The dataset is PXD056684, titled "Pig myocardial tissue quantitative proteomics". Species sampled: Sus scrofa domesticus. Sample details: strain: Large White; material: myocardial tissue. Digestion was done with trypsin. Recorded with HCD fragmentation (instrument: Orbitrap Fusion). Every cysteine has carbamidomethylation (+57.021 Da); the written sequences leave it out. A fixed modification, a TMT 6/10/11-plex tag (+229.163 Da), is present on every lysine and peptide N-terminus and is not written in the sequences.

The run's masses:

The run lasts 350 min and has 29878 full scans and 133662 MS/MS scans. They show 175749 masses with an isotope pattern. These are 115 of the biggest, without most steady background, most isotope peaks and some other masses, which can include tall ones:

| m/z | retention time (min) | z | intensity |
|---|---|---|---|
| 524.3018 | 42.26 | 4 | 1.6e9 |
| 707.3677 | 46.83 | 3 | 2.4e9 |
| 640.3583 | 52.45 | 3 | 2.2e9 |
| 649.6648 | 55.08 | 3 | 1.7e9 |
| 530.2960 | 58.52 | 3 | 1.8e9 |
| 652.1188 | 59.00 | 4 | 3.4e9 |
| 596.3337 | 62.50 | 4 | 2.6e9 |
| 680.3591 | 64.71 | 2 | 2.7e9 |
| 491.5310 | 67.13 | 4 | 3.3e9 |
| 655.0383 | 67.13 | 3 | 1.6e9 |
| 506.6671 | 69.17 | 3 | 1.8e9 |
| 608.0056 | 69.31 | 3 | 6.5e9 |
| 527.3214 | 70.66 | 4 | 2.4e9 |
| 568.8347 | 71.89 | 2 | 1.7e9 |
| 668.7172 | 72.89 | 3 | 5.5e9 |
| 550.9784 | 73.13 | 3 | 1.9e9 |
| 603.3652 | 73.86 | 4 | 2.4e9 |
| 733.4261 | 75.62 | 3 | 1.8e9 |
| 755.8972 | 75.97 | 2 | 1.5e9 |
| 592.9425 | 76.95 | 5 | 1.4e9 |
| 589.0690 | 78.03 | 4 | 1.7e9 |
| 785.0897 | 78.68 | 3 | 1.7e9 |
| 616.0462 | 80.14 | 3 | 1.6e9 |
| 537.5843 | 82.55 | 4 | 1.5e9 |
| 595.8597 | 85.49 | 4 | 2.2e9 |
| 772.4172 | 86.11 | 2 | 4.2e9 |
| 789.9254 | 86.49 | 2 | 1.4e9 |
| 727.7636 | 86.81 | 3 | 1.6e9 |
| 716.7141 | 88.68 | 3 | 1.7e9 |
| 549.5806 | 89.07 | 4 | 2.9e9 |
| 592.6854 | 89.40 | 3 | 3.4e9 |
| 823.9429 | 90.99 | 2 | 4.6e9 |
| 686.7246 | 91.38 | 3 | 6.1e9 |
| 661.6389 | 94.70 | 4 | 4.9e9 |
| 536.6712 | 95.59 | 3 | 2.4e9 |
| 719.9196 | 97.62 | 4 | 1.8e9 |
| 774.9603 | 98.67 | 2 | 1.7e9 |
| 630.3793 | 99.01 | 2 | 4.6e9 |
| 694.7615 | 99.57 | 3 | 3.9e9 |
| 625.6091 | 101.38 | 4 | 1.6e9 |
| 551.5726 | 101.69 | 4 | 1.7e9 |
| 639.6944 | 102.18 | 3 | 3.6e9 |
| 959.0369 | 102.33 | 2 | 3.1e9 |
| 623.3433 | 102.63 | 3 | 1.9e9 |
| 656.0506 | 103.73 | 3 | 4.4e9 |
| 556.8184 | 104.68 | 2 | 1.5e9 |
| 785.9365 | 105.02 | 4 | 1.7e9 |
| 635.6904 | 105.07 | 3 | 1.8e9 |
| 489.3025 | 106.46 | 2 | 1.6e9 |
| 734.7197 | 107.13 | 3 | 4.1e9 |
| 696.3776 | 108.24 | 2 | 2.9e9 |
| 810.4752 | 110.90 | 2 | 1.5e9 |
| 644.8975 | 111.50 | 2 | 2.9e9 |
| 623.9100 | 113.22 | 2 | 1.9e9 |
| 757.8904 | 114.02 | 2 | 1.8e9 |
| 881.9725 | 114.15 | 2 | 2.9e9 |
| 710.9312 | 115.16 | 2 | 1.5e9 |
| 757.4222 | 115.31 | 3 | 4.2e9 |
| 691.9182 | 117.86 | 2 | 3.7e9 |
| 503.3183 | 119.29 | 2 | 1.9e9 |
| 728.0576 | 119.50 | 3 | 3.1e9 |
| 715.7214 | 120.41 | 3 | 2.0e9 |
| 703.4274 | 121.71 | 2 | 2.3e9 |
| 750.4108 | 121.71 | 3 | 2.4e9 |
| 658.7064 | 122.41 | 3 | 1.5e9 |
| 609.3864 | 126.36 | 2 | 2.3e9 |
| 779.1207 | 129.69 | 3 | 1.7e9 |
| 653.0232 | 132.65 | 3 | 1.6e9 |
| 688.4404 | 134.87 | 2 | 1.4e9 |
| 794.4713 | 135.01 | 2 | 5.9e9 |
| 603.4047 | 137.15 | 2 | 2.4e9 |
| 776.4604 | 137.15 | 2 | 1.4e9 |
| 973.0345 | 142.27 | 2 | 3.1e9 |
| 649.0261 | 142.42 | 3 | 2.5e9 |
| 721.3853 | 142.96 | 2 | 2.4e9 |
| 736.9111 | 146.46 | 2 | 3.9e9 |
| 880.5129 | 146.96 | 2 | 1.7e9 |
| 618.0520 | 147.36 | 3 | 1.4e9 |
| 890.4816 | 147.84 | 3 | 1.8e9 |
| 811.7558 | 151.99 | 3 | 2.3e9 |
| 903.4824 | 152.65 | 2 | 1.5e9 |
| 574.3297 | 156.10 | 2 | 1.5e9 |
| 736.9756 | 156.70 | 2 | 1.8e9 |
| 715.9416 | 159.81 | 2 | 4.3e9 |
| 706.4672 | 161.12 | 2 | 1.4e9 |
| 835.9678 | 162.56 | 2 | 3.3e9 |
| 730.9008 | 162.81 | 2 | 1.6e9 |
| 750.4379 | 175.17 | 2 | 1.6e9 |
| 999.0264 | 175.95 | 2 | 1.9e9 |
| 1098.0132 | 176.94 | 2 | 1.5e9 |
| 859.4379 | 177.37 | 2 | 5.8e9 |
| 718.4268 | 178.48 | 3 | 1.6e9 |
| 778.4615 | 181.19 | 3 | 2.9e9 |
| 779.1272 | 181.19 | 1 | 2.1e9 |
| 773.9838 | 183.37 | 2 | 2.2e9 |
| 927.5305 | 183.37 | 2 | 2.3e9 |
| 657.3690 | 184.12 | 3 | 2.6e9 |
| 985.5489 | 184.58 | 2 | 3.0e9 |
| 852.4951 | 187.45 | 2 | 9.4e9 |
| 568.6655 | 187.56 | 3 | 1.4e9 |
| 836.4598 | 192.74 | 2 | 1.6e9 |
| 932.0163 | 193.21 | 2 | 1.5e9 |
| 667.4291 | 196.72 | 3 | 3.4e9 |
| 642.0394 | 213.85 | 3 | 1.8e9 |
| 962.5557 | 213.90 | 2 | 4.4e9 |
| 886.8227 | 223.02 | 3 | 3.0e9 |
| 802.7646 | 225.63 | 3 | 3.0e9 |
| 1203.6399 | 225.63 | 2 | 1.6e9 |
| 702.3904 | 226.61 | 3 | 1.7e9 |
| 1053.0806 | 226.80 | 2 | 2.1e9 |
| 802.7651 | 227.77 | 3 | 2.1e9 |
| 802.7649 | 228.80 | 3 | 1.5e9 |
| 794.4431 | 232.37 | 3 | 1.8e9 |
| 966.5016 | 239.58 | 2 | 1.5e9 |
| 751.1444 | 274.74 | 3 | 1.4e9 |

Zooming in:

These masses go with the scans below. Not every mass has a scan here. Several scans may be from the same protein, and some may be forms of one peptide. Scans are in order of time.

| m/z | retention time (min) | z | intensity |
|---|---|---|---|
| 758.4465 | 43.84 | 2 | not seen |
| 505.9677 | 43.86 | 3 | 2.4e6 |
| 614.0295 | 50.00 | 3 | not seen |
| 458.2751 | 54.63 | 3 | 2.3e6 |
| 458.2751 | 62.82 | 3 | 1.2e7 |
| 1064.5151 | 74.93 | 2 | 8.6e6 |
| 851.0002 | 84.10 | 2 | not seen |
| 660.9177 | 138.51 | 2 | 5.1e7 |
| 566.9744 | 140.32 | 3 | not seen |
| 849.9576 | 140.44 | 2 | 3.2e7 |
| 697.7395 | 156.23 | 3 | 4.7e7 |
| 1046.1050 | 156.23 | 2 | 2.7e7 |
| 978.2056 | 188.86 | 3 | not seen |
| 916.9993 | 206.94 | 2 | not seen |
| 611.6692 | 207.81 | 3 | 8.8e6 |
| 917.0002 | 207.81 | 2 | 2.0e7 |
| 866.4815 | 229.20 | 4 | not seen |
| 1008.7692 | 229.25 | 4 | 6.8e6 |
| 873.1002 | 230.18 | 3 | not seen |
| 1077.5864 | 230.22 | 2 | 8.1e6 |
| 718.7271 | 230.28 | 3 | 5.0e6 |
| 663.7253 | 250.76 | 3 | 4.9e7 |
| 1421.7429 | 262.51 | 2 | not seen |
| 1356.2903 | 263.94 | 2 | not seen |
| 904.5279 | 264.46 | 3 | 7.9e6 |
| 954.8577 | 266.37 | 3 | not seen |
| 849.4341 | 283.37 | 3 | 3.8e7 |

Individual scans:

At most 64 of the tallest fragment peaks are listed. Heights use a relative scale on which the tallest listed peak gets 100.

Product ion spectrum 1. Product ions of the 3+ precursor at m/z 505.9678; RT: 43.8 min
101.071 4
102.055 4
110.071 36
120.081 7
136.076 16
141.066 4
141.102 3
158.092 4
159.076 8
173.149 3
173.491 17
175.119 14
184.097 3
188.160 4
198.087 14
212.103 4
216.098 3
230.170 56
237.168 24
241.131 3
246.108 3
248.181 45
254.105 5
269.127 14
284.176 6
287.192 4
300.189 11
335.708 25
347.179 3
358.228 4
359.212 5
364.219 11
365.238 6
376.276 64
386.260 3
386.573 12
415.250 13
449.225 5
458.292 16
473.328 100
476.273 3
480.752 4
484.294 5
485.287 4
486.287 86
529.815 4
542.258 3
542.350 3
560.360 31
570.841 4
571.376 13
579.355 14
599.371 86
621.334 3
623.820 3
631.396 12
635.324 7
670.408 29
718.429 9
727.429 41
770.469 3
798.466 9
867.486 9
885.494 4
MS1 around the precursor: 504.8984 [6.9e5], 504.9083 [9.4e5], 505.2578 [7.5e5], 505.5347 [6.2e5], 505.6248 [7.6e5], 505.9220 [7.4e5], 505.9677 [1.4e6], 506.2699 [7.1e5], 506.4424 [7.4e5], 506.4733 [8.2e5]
Peak labels: 376.276 -> y1, 473.328 -> y2, 237.168 -> y2(2+), 560.360 -> y3, 631.396 -> y4, 718.429 -> y5, 287.192 -> b1, 358.228 -> b2, 415.250 -> b3, 486.287 -> b4, 599.371 -> b5, 670.408 -> b6, 727.429 -> b7, 798.466 -> b8, 885.494 -> b9, 542.350 -> y3-H2O, 867.486 -> b9-H2O, 458.292 -> a4, 571.376 -> a5, 770.469 -> a8, 141.066 -> internal AS-H2O, 159.076 -> internal AS, 198.087 -> internal GAS-H2O, 216.098 -> internal GAS, 246.108 -> internal SAS, 230.170 -> cleaved tag
Assignment: GAGAIAGASASPK
Posterior probability: 0.99
From: Desmoplakin (A0A480EUM4)

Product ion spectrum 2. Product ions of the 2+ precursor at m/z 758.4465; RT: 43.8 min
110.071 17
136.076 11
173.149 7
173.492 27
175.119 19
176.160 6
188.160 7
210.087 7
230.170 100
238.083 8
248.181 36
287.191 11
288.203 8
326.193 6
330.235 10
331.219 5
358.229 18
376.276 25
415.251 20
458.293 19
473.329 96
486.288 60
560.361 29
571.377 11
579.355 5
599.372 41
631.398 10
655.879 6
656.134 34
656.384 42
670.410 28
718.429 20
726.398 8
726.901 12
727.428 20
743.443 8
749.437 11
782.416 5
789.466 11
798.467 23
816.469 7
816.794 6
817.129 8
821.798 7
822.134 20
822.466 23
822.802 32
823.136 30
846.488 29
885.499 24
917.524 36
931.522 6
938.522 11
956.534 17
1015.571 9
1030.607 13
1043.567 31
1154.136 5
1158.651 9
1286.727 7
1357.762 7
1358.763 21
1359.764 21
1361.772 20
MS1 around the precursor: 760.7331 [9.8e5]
Same neutral mass as scan 1, at another charge and at about the same time. Recurring here: that scan's b7, b8, b9, y1, y2, y3, y4 and y5.
Peak labels: 376.276 -> y1, 473.329 -> y2, 560.361 -> y3, 631.398 -> y4, 718.429 -> y5, 789.466 -> y6, 846.488 -> y7, 917.524 -> y8, 1030.607 -> y9, 287.191 -> b1, 358.229 -> b2, 415.251 -> b3, 486.288 -> b4, 599.372 -> b5, 670.410 -> b6, 727.428 -> b7, 798.467 -> b8, 885.499 -> b9, 956.534 -> b10, 1043.567 -> b11, 938.522 -> b10-H2O, 330.235 -> a2, 458.293 -> a4, 571.377 -> a5, 1015.571 -> a11, 749.437 -> prec-H2O(2+), 230.170 -> cleaved tag
Assignment: GAGAIAGASASPK
Posterior probability: 0.99
From: Desmoplakin (A0A480EUM4)

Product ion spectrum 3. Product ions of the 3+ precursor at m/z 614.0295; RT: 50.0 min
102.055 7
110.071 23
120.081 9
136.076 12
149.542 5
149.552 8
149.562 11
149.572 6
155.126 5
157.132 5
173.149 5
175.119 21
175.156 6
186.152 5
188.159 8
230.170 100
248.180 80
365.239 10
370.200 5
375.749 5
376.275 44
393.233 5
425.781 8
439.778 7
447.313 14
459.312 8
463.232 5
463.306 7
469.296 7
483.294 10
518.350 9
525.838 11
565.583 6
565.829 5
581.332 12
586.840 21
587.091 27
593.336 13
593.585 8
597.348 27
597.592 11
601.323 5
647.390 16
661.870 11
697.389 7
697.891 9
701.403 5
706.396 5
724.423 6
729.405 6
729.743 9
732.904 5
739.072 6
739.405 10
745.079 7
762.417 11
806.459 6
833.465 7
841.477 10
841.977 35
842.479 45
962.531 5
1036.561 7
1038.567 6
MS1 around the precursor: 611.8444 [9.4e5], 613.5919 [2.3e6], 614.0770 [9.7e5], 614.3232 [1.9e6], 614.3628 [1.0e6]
Peak labels: 376.275 -> y1, 447.313 -> y2, 518.350 -> y3, 647.390 -> y4, 762.417 -> y5, 962.531 -> y7, 724.423 -> y9(2+), 393.233 -> b1, 375.749 -> b2(2+), 439.778 -> b3(2+), 483.294 -> b4(2+), 597.348 -> b6(2+), 661.870 -> b7(2+), 697.389 -> b8(2+), 732.904 -> b9(2+), 365.239 -> a1, 102.055 -> E immonium, 136.076 -> Y immonium, 230.170 -> cleaved tag, 697.891 -> b8(2+) iso1
Assignment: YKQSLDEAAK
Posterior probability: 0.99
From: Desmoplakin (A0A480EUM4)

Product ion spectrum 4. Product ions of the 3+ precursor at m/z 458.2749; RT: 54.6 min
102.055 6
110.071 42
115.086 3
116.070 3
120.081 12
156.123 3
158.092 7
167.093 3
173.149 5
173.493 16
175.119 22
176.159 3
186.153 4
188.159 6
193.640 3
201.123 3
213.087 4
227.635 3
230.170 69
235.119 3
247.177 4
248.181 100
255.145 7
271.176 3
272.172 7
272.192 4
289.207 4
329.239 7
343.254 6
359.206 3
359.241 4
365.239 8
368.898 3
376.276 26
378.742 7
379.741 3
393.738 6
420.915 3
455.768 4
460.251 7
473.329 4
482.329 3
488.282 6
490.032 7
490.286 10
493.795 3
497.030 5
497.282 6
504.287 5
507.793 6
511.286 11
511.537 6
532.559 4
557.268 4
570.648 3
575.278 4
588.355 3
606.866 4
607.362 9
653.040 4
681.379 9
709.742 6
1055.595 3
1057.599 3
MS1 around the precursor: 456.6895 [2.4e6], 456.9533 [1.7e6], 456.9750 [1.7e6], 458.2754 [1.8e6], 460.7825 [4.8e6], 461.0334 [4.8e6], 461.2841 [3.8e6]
Peak labels: 175.119 -> y1, 359.241 -> y3, 488.282 -> y4, 193.640 -> b1(2+), 393.738 -> b5(2+), 507.793 -> b7(2+), 158.092 -> y1-NH3, 271.176 -> y2-NH3, 482.329 -> b2-NH3, 102.055 -> E immonium, 230.170 -> cleaved tag
Assignment: RLASEVEALR
Posterior probability: 0.90
From: Desmoplakin (A0A480EUM4)

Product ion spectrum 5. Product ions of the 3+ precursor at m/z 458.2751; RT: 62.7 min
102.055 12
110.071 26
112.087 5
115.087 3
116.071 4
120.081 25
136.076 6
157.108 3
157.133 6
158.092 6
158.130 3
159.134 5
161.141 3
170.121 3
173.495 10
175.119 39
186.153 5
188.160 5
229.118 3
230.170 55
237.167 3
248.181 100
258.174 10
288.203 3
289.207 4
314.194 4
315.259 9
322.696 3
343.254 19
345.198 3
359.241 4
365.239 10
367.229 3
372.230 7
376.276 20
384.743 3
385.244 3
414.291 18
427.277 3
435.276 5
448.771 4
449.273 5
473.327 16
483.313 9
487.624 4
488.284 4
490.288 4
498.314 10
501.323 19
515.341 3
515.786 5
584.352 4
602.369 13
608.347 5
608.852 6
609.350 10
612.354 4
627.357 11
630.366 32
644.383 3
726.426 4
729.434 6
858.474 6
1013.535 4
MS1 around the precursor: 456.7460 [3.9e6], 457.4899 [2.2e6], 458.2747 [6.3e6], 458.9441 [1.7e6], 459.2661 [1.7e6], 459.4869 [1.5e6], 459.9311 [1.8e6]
Peak labels: 175.119 -> y1, 515.341 -> y4, 258.174 -> y4(2+), 644.383 -> y5, 322.696 -> y5(2+), 372.230 -> y6(2+), 515.786 -> y9(2+), 343.254 -> b1, 414.291 -> b2, 501.323 -> b3, 630.366 -> b4, 729.434 -> b5, 858.474 -> b6, 157.108 -> y1-H2O, 158.092 -> y1-NH3, 314.194 -> y2-NH3, 427.277 -> y3-NH3, 498.314 -> y4-NH3, 627.357 -> y5-NH3, 726.426 -> y6-NH3, 1013.535 -> y9-NH3, 483.313 -> b3-H2O, 612.354 -> b4-H2O, 315.259 -> a1, 473.327 -> a3, 602.369 -> a4, 102.055 -> E immonium, 112.087 -> R-NH3 immonium, 230.170 -> cleaved tag
Assignment: LASEVEALRR
Posterior probability: 0.99
From: Desmoplakin (A0A480EUM4)

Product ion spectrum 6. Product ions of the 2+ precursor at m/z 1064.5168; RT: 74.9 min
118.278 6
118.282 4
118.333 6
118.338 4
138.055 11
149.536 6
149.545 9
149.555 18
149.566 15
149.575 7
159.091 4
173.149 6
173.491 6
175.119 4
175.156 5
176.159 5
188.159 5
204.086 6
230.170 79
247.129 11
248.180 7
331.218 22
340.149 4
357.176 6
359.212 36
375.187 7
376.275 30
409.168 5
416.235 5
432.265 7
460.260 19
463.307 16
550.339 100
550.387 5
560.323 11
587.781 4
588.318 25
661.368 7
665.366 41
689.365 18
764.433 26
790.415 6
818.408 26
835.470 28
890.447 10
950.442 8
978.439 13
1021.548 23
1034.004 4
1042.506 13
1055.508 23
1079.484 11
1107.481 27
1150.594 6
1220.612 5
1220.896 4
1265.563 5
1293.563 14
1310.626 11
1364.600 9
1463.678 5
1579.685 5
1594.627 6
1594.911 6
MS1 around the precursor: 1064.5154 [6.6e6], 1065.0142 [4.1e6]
Peak labels: 376.275 -> y1, 463.307 -> y2, 550.339 -> y3, 665.366 -> y4, 764.433 -> y5, 835.470 -> y6, 1021.548 -> y7, 1150.594 -> y8, 1310.626 -> y9, 359.212 -> b1, 460.260 -> b2, 588.318 -> b3, 689.365 -> b4, 818.408 -> b5, 978.439 -> b6, 1107.481 -> b7, 1293.563 -> b8, 1364.600 -> b9, 1463.678 -> b10, 331.218 -> a1, 432.265 -> a2, 560.323 -> a3, 661.368 -> a4, 790.415 -> a5, 950.442 -> a6, 1079.484 -> a7, 1265.563 -> a8, 1055.508 -> prec-H2O(2+), 159.091 -> W immonium, 230.170 -> cleaved tag
Assignment: ETQTECEWAVDSSK
Posterior probability: 0.99
From: Desmoplakin (A0A480EUM4)

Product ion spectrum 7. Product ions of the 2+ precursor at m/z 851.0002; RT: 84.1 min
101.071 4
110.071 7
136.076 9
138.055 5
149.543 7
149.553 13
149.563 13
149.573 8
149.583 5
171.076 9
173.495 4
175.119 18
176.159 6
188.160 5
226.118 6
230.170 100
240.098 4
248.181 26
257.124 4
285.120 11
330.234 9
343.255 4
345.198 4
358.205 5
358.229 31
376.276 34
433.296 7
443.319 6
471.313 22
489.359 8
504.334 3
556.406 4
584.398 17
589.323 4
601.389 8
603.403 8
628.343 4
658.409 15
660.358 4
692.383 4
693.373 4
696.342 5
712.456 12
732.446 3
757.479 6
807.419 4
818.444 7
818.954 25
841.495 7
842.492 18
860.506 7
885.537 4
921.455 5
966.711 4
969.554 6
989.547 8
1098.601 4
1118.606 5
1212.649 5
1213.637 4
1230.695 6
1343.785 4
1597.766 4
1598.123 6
Peak labels: 376.276 -> y1, 489.359 -> y2, 603.403 -> y3, 732.446 -> y4, 860.506 -> y5, 989.547 -> y6, 1230.695 -> y8, 1343.785 -> y9, 358.229 -> b1, 471.313 -> b2, 584.398 -> b3, 712.456 -> b4, 841.495 -> b5, 969.554 -> b6, 1098.601 -> b7, 1212.649 -> b8, 330.234 -> a1, 443.319 -> a2, 556.406 -> a3, 842.492 -> prec-NH3(2+), 101.071 -> Q immonium, 230.170 -> cleaved tag
Assignment: QLLQEQENLK
Posterior probability: 0.99
From: Desmoplakin (A0A480EUM4)

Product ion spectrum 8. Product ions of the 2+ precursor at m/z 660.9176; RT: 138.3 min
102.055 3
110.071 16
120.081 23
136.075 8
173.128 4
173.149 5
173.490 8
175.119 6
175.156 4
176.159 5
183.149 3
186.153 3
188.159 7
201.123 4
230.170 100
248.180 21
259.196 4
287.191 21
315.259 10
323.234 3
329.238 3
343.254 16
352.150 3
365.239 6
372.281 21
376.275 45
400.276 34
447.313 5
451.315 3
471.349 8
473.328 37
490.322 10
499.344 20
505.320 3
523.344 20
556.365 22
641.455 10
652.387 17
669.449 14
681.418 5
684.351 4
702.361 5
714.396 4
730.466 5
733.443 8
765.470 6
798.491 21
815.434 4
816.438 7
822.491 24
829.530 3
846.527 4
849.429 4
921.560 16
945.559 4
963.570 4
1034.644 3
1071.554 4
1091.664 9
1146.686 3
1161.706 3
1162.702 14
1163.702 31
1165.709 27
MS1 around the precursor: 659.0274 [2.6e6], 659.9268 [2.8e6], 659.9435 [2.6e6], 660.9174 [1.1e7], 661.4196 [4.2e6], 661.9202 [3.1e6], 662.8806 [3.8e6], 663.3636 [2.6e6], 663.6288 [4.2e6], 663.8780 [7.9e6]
Peak labels: 376.275 -> y1, 523.344 -> y2, 652.387 -> y3, 765.470 -> y4, 822.491 -> y5, 921.560 -> y6, 1034.644 -> y7, 287.191 -> b1, 400.276 -> b2, 499.344 -> b3, 556.365 -> b4, 669.449 -> b5, 798.491 -> b6, 945.559 -> b7, 259.196 -> a1, 372.281 -> a2, 471.349 -> a3, 641.455 -> a5, 102.055 -> E immonium, 120.081 -> F immonium, 230.170 -> cleaved tag
Assignment: GLVGIEFK
Posterior probability: 0.99
From: Desmoplakin (A0A480EUM4)
Further peaks fit a co-eluting peptide: LFVGSIPK (2+), giving 473.328 -> y2, 490.322 -> b2, 730.466 -> y5, 733.443 -> b5, 829.530 -> y6, 846.527 -> b6

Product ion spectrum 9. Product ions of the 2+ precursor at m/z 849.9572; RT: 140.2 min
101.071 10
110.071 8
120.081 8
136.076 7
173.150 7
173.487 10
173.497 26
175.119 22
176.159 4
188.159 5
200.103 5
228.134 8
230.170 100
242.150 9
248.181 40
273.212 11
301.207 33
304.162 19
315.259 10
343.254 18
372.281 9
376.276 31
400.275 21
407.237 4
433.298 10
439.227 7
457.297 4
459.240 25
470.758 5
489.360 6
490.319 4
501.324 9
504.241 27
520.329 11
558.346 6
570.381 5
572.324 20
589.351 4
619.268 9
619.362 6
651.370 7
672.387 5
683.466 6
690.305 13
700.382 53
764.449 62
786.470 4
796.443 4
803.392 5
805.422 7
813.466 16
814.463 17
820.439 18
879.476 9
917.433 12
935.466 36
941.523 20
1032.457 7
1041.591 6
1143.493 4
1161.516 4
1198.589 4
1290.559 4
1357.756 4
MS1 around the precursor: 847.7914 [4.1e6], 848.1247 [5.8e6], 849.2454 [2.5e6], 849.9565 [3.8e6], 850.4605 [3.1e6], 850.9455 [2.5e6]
Peak labels: 376.276 -> y1, 433.298 -> y2, 520.329 -> y3, 764.449 -> y5, 879.476 -> y6, 1198.589 -> y9, 301.207 -> b1, 400.275 -> b2, 501.324 -> b3, 558.346 -> b4, 820.439 -> b6, 935.466 -> b7, 273.212 -> a1, 372.281 -> a2, 120.081 -> F immonium, 230.170 -> cleaved tag
Assignment: AVTGFDDPFSGK
Posterior probability: 0.99
From: Desmoplakin (A0A480EUM4)

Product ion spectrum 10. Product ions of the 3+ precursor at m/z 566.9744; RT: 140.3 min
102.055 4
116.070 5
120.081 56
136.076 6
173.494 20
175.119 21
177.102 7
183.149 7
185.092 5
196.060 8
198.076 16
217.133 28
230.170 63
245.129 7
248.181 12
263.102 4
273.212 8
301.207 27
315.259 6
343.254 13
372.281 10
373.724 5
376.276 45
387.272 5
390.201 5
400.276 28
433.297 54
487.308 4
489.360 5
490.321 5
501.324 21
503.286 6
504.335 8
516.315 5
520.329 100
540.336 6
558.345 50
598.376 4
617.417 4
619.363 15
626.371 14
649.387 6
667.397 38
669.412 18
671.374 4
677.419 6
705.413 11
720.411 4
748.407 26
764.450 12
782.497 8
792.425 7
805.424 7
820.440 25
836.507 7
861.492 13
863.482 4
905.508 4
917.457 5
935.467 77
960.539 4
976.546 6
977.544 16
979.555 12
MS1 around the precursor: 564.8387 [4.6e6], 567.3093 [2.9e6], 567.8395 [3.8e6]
Same neutral mass as scan 9, at another charge and at about the same time. Shared peaks include that scan's b3, b4, b6, b7, y1, y2, y3 and y5.
Peak labels: 376.276 -> y1, 433.297 -> y2, 520.329 -> y3, 667.397 -> y4, 764.450 -> y5, 301.207 -> b1, 400.276 -> b2, 501.324 -> b3, 558.345 -> b4, 705.413 -> b5, 820.440 -> b6, 935.467 -> b7, 649.387 -> y4-H2O, 373.724 -> y5-H2O(2+), 540.336 -> b4-H2O, 917.457 -> b7-H2O, 273.212 -> a1, 372.281 -> a2, 677.419 -> a5, 217.133 -> internal PF-CO, 245.129 -> internal PF, 263.102 -> internal FD, 120.081 -> F immonium, 230.170 -> cleaved tag
Assignment: AVTGFDDPFSGK
Posterior probability: 0.99
From: Desmoplakin (A0A480EUM4)
Further peaks fit a co-eluting peptide: LFEELVR (2+), giving 175.119 -> y1, 387.272 -> y3, 490.321 -> b2, 516.315 -> y4, 619.363 -> b3, 748.407 -> b4, 792.425 -> y6, 861.492 -> b5

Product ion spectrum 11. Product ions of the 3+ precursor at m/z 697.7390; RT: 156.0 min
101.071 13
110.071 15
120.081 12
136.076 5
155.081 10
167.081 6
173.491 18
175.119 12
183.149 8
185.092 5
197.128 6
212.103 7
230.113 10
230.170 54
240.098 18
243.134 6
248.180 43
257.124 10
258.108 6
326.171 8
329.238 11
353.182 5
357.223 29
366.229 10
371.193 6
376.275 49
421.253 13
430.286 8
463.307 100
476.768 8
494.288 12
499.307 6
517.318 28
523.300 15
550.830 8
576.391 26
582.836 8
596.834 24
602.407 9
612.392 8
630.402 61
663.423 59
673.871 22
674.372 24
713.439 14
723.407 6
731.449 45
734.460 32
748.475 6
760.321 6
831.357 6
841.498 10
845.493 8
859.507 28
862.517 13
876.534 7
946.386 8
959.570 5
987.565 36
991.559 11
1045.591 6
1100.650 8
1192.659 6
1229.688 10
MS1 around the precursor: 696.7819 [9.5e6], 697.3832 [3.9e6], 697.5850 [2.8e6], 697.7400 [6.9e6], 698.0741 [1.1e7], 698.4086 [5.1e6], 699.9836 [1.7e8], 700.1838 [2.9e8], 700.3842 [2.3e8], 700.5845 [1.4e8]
Peak labels: 376.275 -> y1, 463.307 -> y2, 576.391 -> y3, 663.423 -> y4, 734.460 -> y5, 862.517 -> y6, 991.559 -> y7, 329.238 -> b1, 430.286 -> b2, 517.318 -> b3, 630.402 -> b4, 731.449 -> b5, 859.507 -> b6, 987.565 -> b7, 1100.650 -> b8, 1229.688 -> b9, 845.493 -> y6-NH3, 499.307 -> b3-H2O, 612.392 -> b4-H2O, 713.439 -> b5-H2O, 841.498 -> b6-H2O, 602.407 -> a4, 959.570 -> a7, 212.103 -> internal TQ-H2O, 230.113 -> internal TQ, 240.098 -> internal EQ-H2O, 243.134 -> internal LE, 257.124 -> internal QQ, 258.108 -> internal EQ, 353.182 -> internal QLE-H2O, 371.193 -> internal QLE, 101.071 -> Q immonium, 230.170 -> cleaved tag
Assignment: VTSLTQQLEQASISK
Posterior probability: 0.99
From: Desmoplakin (A0A480EUM4)

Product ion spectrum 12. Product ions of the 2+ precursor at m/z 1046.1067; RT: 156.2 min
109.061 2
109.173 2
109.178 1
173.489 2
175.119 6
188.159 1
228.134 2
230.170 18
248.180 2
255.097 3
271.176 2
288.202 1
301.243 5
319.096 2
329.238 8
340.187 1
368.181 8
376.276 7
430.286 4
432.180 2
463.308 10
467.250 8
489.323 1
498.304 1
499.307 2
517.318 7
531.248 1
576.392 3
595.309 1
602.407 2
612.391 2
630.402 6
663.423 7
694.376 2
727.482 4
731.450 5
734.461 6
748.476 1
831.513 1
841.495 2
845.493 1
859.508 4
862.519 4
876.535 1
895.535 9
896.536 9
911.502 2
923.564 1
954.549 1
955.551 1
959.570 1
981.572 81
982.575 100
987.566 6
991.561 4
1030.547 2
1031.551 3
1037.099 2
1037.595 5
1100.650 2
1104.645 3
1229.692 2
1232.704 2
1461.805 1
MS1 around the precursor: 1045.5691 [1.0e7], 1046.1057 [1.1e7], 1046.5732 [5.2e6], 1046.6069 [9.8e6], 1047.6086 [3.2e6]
The same neutral mass as scan 11, in a different charge state and at about the same time. Recurring here: that scan's b9, y1, y2, y3, y4, y5, y6 and y7.
Peak labels: 376.276 -> y1, 463.308 -> y2, 576.392 -> y3, 663.423 -> y4, 734.461 -> y5, 862.519 -> y6, 991.561 -> y7, 1104.645 -> y8, 1232.704 -> y9, 1461.805 -> y11, 329.238 -> b1, 430.286 -> b2, 517.318 -> b3, 630.402 -> b4, 731.450 -> b5, 859.508 -> b6, 987.566 -> b7, 1100.650 -> b8, 1229.692 -> b9, 845.493 -> y6-NH3, 499.307 -> b3-H2O, 612.391 -> b4-H2O, 841.495 -> b6-H2O, 301.243 -> a1, 489.323 -> a3, 602.407 -> a4, 831.513 -> a6, 959.570 -> a7, 1037.099 -> prec-H2O(2+), 1037.595 -> prec-NH3(2+), 230.170 -> cleaved tag
Assignment: VTSLTQQLEQASISK
Posterior probability: 0.99
From: Desmoplakin (A0A480EUM4)

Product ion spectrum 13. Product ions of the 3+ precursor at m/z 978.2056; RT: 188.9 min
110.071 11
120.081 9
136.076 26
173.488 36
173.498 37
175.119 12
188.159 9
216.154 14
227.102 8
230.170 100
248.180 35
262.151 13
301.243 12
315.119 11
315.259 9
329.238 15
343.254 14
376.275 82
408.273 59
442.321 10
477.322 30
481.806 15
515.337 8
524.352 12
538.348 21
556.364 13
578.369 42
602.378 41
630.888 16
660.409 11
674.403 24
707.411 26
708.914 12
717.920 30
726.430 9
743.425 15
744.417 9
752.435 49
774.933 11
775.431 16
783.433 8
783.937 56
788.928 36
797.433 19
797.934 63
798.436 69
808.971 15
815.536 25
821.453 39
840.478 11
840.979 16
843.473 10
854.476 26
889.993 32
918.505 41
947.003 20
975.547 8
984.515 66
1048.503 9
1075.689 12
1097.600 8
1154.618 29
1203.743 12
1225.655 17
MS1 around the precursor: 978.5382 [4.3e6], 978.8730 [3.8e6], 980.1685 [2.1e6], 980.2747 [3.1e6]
Peak labels: 376.275 -> y1, 477.322 -> y2, 578.369 -> y3, 707.411 -> y4, 821.453 -> y5, 984.515 -> y6, 1097.600 -> y7, 1154.618 -> y8, 1225.655 -> y9, 343.254 -> b1, 815.536 -> b3, 408.273 -> b3(2+), 481.806 -> b4(2+), 1075.689 -> b5, 538.348 -> b5(2+), 1203.743 -> b6, 602.378 -> b6(2+), 630.888 -> b7(2+), 674.403 -> b8(2+), 717.920 -> b9(2+), 797.934 -> b10(2+), 854.476 -> b11(2+), 889.993 -> b12(2+), 918.505 -> b13(2+), 708.914 -> b9-H2O(2+), 788.928 -> b10-H2O(2+), 315.259 -> a1, 120.081 -> F immonium, 136.076 -> Y immonium, 230.170 -> cleaved tag, 798.436 -> b10(2+) iso1
Assignment: IKDFLQGSSCIAGIYNETTK
Posterior probability: 0.99
From: Desmoplakin (A0A480EUM4)

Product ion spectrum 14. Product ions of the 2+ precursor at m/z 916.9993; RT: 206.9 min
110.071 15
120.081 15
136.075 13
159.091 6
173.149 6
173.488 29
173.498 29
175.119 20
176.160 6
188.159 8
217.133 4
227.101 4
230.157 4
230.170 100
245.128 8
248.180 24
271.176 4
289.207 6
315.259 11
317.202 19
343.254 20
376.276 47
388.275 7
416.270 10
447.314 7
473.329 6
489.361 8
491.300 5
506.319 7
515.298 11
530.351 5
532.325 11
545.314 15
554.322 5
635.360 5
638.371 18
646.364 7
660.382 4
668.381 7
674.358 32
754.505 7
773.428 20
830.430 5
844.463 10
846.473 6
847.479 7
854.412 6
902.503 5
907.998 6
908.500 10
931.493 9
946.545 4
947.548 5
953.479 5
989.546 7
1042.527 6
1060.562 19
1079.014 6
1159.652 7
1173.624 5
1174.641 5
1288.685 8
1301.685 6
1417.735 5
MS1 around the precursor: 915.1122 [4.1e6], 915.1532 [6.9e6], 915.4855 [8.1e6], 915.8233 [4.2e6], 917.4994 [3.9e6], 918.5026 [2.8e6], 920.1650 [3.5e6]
Peak labels: 175.119 -> y1, 532.325 -> y4, 660.382 -> y5, 902.503 -> y7, 989.546 -> y8, 1159.652 -> y10, 1288.685 -> y11, 1417.735 -> y12, 317.202 -> b1, 416.270 -> b2, 545.314 -> b3, 674.358 -> b4, 773.428 -> b5, 844.463 -> b6, 931.493 -> b7, 1173.624 -> b9, 1301.685 -> b10, 271.176 -> y2-NH3, 515.298 -> y4-NH3, 1042.527 -> b8-H2O, 289.207 -> a1, 388.275 -> a2, 646.364 -> a4, 907.998 -> prec-H2O(2+), 908.500 -> prec-NH3(2+), 120.081 -> F immonium, 230.170 -> cleaved tag
Assignment: SVEEVASEIQPFLR
Posterior probability: 0.99
From: Desmoplakin (A0A480EUM4)

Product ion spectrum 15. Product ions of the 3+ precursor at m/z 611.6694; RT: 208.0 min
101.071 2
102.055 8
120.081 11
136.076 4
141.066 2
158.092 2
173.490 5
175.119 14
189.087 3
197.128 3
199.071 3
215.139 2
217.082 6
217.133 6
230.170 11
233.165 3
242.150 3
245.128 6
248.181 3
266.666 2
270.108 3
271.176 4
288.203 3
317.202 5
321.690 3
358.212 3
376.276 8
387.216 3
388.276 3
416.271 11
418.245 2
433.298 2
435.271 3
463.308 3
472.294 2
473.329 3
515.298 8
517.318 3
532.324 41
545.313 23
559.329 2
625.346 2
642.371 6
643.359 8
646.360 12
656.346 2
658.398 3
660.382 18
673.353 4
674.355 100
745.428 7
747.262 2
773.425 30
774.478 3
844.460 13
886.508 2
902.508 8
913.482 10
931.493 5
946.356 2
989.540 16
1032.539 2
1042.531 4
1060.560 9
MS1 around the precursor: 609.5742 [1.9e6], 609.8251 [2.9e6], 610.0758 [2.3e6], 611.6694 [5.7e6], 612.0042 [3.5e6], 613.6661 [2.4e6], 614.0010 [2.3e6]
Same neutral mass as scan 14, in a different charge state. Recurring here: scan 14's b5, b6, b7, y1, y4, y5, y7 and y8.
Peak labels: 175.119 -> y1, 288.203 -> y2, 435.271 -> y3, 532.324 -> y4, 266.666 -> y4(2+), 660.382 -> y5, 902.508 -> y7, 989.540 -> y8, 317.202 -> b1, 416.271 -> b2, 545.313 -> b3, 674.355 -> b4, 773.425 -> b5, 844.460 -> b6, 931.493 -> b7, 158.092 -> y1-NH3, 271.176 -> y2-NH3, 418.245 -> y3-NH3, 515.298 -> y4-NH3, 643.359 -> y5-NH3, 656.346 -> b4-H2O, 913.482 -> b7-H2O, 1042.531 -> b8-H2O, 388.276 -> a2, 517.318 -> a3, 646.360 -> a4, 745.428 -> a5, 189.087 -> internal SE-CO, 199.071 -> internal SE-H2O, 217.082 -> internal SE, 217.133 -> internal PF-CO, 242.150 -> internal IQ, 245.128 -> internal PF, 358.212 -> internal PFL, 101.071 -> Q immonium, 102.055 -> E immonium, 120.081 -> F immonium, 230.170 -> cleaved tag
Assignment: SVEEVASEIQPFLR
Posterior probability: 0.99
From: Desmoplakin (A0A480EUM4)

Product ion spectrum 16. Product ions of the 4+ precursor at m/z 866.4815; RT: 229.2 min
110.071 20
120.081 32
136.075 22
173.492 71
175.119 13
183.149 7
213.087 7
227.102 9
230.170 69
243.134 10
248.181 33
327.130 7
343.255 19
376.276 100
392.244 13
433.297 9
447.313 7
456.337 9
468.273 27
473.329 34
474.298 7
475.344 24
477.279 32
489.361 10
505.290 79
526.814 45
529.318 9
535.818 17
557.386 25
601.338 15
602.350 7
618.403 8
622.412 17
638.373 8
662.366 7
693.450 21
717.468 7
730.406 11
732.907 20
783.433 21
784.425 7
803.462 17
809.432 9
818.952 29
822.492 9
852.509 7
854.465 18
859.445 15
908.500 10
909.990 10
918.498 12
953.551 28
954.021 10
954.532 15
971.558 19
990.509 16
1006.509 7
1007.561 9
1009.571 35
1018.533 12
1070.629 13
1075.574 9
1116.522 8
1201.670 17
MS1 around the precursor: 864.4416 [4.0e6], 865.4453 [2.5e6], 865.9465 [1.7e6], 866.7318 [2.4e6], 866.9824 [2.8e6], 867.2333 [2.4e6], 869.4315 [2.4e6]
Peak labels: 376.276 -> y1, 1009.571 -> y6, 505.290 -> y6(2+), 732.907 -> y11(2+), 783.433 -> y12(2+), 818.952 -> y13(2+), 854.465 -> y14(2+), 918.498 -> y15(2+), 954.021 -> y16(2+), 1018.533 -> y17(2+), 343.255 -> b1, 456.337 -> b2, 557.386 -> b3, 971.558 -> b7, 1070.629 -> b8, 1201.670 -> b9, 909.990 -> y15-NH3(2+), 852.509 -> b6-H2O, 953.551 -> b7-H2O, 213.087 -> internal DP, 227.102 -> internal PE, 243.134 -> internal LE, 110.071 -> H immonium, 230.170 -> cleaved tag
Assignment: LITPESTVMLLEAQAATGGIIDPHRNEK
Posterior probability: 0.99
From: Desmoplakin (A0A480EUM4)

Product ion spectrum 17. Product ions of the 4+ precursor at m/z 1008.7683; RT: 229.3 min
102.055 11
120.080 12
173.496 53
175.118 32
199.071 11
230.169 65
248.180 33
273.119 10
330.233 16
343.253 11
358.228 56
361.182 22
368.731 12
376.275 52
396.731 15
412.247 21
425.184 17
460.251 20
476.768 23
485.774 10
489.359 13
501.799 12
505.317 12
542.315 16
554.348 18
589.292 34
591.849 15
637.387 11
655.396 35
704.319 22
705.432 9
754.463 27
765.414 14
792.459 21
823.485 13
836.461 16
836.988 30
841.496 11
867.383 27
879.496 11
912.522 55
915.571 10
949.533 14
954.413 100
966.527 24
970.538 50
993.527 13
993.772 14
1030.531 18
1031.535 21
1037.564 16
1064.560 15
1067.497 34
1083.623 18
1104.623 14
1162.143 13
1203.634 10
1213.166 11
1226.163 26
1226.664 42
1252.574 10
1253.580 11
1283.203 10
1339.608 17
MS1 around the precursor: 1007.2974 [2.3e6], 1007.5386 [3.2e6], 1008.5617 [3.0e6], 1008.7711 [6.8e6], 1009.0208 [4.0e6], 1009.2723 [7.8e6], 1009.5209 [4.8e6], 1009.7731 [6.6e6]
Peak labels: 175.118 -> y1, 361.182 -> y3, 460.251 -> y4, 589.292 -> y5, 704.319 -> y6, 867.383 -> y7, 954.413 -> y8, 1067.497 -> y9, 1252.574 -> y11, 1339.608 -> y12, 358.228 -> b1, 554.348 -> b3, 655.396 -> b4, 754.463 -> b5, 841.496 -> b6, 970.538 -> b7, 1083.623 -> b8, 912.522 -> b15(2+), 1104.623 -> b19(2+), 1226.163 -> b21(2+), 637.387 -> b4-H2O, 823.485 -> b6-H2O, 330.233 -> a1, 273.119 -> internal SGQ, 102.055 -> E immonium, 230.169 -> cleaved tag, 1226.664 -> b21(2+) iso1, 1253.580 -> y11 iso1
Assignment: QPVTVSELVDSGILRPSTVNELESGQISYDEVGER
Posterior probability: 0.99
From: Desmoplakin (A0A480EUM4)

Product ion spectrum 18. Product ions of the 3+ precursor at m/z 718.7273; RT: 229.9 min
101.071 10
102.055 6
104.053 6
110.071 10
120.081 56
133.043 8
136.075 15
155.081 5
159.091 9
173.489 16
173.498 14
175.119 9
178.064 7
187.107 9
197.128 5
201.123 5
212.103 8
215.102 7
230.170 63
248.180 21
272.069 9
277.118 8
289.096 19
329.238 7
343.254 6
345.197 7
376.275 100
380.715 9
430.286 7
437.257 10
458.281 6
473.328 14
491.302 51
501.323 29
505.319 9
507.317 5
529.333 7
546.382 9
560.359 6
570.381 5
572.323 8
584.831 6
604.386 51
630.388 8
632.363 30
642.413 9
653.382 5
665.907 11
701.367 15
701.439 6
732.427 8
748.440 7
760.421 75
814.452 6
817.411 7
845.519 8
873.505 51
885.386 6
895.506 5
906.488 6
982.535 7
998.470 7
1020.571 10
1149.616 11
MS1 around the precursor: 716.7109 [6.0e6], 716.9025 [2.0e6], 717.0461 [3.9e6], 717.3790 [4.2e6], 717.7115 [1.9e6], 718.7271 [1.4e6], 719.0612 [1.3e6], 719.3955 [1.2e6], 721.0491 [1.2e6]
Peak labels: 376.275 -> y1, 491.302 -> y2, 604.386 -> y3, 329.238 -> b1, 430.286 -> b2, 501.323 -> b3, 632.363 -> b4, 760.421 -> b5, 873.505 -> b6, 1020.571 -> b7, 1149.616 -> b8, 473.328 -> a3, 732.427 -> a5, 277.118 -> internal FE, 289.096 -> internal CQ, 101.071 -> Q immonium, 102.055 -> E immonium, 104.053 -> M immonium, 120.081 -> F immonium, 133.043 -> C(cam) immonium, 230.170 -> cleaved tag
Assignment: VTAMQLFECQLIDK
Posterior probability: 0.99
From: Desmoplakin (A0A480EUM4)

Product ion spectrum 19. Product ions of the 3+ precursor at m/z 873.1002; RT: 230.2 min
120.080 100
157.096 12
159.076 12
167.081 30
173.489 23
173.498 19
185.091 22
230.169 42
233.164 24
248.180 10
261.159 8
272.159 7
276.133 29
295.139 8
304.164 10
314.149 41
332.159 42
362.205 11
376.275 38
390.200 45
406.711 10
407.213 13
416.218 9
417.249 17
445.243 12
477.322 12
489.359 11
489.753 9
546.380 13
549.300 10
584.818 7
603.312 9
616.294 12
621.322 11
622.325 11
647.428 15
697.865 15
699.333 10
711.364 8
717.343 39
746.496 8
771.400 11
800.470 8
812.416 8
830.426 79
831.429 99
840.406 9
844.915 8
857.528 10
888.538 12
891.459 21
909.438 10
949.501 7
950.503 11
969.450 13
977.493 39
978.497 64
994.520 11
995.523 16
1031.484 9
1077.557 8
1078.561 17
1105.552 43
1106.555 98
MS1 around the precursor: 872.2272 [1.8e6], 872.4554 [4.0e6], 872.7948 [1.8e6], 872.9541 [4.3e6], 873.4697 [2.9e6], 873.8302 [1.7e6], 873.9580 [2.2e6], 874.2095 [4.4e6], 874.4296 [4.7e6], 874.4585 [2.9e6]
Peak labels: 376.275 -> y1, 477.322 -> y2, 891.459 -> y6, 711.364 -> b4, 840.406 -> b5, 969.450 -> b6, 812.416 -> a5, 120.080 -> F immonium, 230.169 -> cleaved tag
Assignment: GYFNEELSEILSDPSDDTK
Posterior probability: 0.90
From: Desmoplakin (A0A480EUM4)

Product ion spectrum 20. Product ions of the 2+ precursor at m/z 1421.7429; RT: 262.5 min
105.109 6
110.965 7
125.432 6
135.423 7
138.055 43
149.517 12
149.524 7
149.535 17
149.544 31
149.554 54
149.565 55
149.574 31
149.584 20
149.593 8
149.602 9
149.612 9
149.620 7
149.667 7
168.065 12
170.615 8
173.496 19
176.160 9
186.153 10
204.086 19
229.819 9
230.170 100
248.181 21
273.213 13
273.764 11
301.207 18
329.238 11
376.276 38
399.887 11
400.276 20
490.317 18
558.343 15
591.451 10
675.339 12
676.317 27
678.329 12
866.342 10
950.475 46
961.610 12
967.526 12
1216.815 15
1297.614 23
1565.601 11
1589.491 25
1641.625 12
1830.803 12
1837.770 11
Peak labels: 376.276 -> y1, 490.317 -> y2, 967.526 -> y6, 301.207 -> b1, 400.276 -> b2, 558.343 -> b4, 950.475 -> b7, 273.213 -> a1, 230.170 -> cleaved tag
Assignment: AVTGYNDPETGNIISLFQAMNK via the M+1 peak
Posterior probability: 0.85
Also possible: other [0.15]
From: Desmoplakin (A0A480EUM4)

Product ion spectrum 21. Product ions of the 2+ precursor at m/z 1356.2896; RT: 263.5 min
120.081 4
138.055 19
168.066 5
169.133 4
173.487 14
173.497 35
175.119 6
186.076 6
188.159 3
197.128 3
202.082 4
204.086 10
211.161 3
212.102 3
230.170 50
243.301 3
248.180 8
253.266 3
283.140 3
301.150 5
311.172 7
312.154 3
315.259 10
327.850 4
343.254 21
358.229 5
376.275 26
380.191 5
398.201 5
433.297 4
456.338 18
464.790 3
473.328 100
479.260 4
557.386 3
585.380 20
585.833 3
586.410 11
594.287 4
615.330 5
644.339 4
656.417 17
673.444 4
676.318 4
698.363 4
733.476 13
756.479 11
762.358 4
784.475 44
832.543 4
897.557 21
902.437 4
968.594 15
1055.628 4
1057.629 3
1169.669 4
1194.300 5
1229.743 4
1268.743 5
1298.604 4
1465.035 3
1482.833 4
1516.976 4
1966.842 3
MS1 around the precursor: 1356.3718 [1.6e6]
Peak labels: 376.275 -> y1, 473.328 -> y2, 586.410 -> y3, 733.476 -> y4, 832.543 -> y5, 1229.743 -> y9, 343.254 -> b1, 456.338 -> b2, 585.380 -> b3, 656.417 -> b4, 784.475 -> b5, 897.557 -> b6, 968.594 -> b7, 1055.628 -> b8, 1169.669 -> b10, 1268.743 -> b11, 1482.833 -> b13, 315.259 -> a1, 557.386 -> a3, 756.479 -> a5, 169.133 -> internal PV-CO, 197.128 -> internal PV, 202.082 -> internal NS, 283.140 -> internal VNS-H2O, 301.150 -> internal VNS, 311.172 -> internal PVN, 312.154 -> internal VDP, 398.201 -> internal PVNS, 644.339 -> internal PVNSVF, 120.081 -> F immonium, 230.170 -> cleaved tag
Assignment: LLEAQIASGGVVDPVNSVFLPK
Posterior probability: 0.99
From: Desmoplakin (A0A480EUM4)

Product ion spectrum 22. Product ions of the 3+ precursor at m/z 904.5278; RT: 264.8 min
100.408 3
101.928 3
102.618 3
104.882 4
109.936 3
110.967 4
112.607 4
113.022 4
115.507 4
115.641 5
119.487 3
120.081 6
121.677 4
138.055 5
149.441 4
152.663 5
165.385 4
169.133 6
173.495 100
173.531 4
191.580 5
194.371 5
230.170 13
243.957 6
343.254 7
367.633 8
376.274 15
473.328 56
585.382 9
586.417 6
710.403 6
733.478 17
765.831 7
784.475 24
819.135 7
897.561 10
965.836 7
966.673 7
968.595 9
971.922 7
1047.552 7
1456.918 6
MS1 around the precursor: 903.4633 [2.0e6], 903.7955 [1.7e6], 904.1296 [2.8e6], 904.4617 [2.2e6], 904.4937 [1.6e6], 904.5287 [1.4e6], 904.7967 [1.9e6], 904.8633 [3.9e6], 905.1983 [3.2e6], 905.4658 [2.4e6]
The same neutral mass as scan 21, in a different charge state. The peaks in common include that scan's b3, b5, b6, b7, y1, y2, y3 and y4.
Peak labels: 376.274 -> y1, 473.328 -> y2, 586.417 -> y3, 733.478 -> y4, 343.254 -> b1, 585.382 -> b3, 784.475 -> b5, 897.561 -> b6, 968.595 -> b7, 120.081 -> F immonium, 230.170 -> cleaved tag
Assignment: LLEAQIASGGVVDPVNSVFLPK
Posterior probability: 0.90
From: Desmoplakin (A0A480EUM4)

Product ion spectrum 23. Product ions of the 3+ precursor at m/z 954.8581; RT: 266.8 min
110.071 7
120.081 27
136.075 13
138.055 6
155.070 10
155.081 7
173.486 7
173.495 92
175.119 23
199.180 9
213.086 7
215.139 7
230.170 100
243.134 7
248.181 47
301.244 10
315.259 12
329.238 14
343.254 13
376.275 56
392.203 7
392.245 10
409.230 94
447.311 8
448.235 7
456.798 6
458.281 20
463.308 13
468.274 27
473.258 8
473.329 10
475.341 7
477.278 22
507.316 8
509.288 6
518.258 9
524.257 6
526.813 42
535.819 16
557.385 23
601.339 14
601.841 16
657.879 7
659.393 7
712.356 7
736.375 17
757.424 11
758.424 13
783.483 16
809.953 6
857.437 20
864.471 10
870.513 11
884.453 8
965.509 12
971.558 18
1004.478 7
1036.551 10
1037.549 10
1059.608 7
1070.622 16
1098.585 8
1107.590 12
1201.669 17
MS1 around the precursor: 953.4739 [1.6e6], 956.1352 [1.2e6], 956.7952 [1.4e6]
Against scan 16, the neutral mass is about 600.34 Da lighter. The peaks in common include scan 16's b1, b3, b7, b8 and b9. Shifted by that mass: that scan's y6 to 409.230 (y3 here).
Peak labels: 175.119 -> y1, 409.230 -> y3, 524.257 -> y4, 864.471 -> y8, 965.509 -> y9, 1036.551 -> y10, 1107.590 -> y11, 343.254 -> b1, 557.385 -> b3, 783.483 -> b5, 870.513 -> b6, 971.558 -> b7, 1070.622 -> b8, 1201.669 -> b9, 392.203 -> y3-NH3, 315.259 -> a1, 110.071 -> H immonium, 230.170 -> cleaved tag, 1037.549 -> y10 iso1
Assignment: LITPESTVMLLEAQAATGGIIDPHR
Posterior probability: 0.99
From: Desmoplakin (A0A480EUM4)

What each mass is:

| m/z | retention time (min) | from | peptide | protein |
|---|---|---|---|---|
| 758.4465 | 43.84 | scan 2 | GAGAIAGASASPK | Desmoplakin (A0A480EUM4) |
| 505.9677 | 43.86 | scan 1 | GAGAIAGASASPK | Desmoplakin (A0A480EUM4) |
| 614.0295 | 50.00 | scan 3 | YKQSLDEAAK | Desmoplakin (A0A480EUM4) |
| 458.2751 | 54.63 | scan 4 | RLASEVEALR | Desmoplakin (A0A480EUM4) |
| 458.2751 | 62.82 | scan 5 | LASEVEALRR | Desmoplakin (A0A480EUM4) |
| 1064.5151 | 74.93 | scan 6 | ETQTECEWAVDSSK | Desmoplakin (A0A480EUM4) |
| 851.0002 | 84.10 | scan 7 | QLLQEQENLK | Desmoplakin (A0A480EUM4) |
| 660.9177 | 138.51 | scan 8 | GLVGIEFK | Desmoplakin (A0A480EUM4) |
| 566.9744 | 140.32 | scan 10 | AVTGFDDPFSGK | Desmoplakin (A0A480EUM4) |
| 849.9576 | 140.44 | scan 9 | AVTGFDDPFSGK | Desmoplakin (A0A480EUM4) |
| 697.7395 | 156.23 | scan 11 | VTSLTQQLEQASISK | Desmoplakin (A0A480EUM4) |
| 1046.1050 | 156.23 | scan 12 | VTSLTQQLEQASISK | Desmoplakin (A0A480EUM4) |
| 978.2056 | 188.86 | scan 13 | IKDFLQGSSCIAGIYNETTK | Desmoplakin (A0A480EUM4) |
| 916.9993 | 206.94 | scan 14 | SVEEVASEIQPFLR | Desmoplakin (A0A480EUM4) |
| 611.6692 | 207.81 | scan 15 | SVEEVASEIQPFLR | Desmoplakin (A0A480EUM4) |
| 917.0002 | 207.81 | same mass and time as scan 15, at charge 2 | SVEEVASEIQPFLR | Desmoplakin (A0A480EUM4) |
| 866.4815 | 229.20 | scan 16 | LITPESTVMLLEAQAATGGIIDPHRNEK | Desmoplakin (A0A480EUM4) |
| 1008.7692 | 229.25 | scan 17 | QPVTVSELVDSGILRPSTVNELESGQISYDEVGER | Desmoplakin (A0A480EUM4) |
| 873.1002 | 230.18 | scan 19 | GYFNEELSEILSDPSDDTK | Desmoplakin (A0A480EUM4) |
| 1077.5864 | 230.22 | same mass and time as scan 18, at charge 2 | VTAMQLFECQLIDK | Desmoplakin (A0A480EUM4) |
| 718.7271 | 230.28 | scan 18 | VTAMQLFECQLIDK | Desmoplakin (A0A480EUM4) |
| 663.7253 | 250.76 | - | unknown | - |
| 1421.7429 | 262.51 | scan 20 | AVTGYNDPETGNIISLFQAMNK via the M+1 peak | Desmoplakin (A0A480EUM4) |
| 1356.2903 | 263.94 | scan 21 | LLEAQIASGGVVDPVNSVFLPK | Desmoplakin (A0A480EUM4) |
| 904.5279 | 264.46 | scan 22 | LLEAQIASGGVVDPVNSVFLPK | Desmoplakin (A0A480EUM4) |
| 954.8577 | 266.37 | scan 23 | LITPESTVMLLEAQAATGGIIDPHR | Desmoplakin (A0A480EUM4) |
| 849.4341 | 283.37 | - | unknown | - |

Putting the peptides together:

- Scans 1, 2, 3, 4, 5, 6, 7, 8, 9, 10, 11, 12, 13, 14, 15, 16, 17, 18, 19, 20, 21, 22 and 23: 18 peptides of Desmoplakin (A0A480EUM4). These scans cover residues 1474-1483, 1621-1635, 1665-1685, 1961-1974, 1984-1997, 2009-2035, 2048-2075, 2101-2112, 2133-2154, 2224-2278, 2328-2335, 2344-2365 and 2404-2422 of its 2885 residues.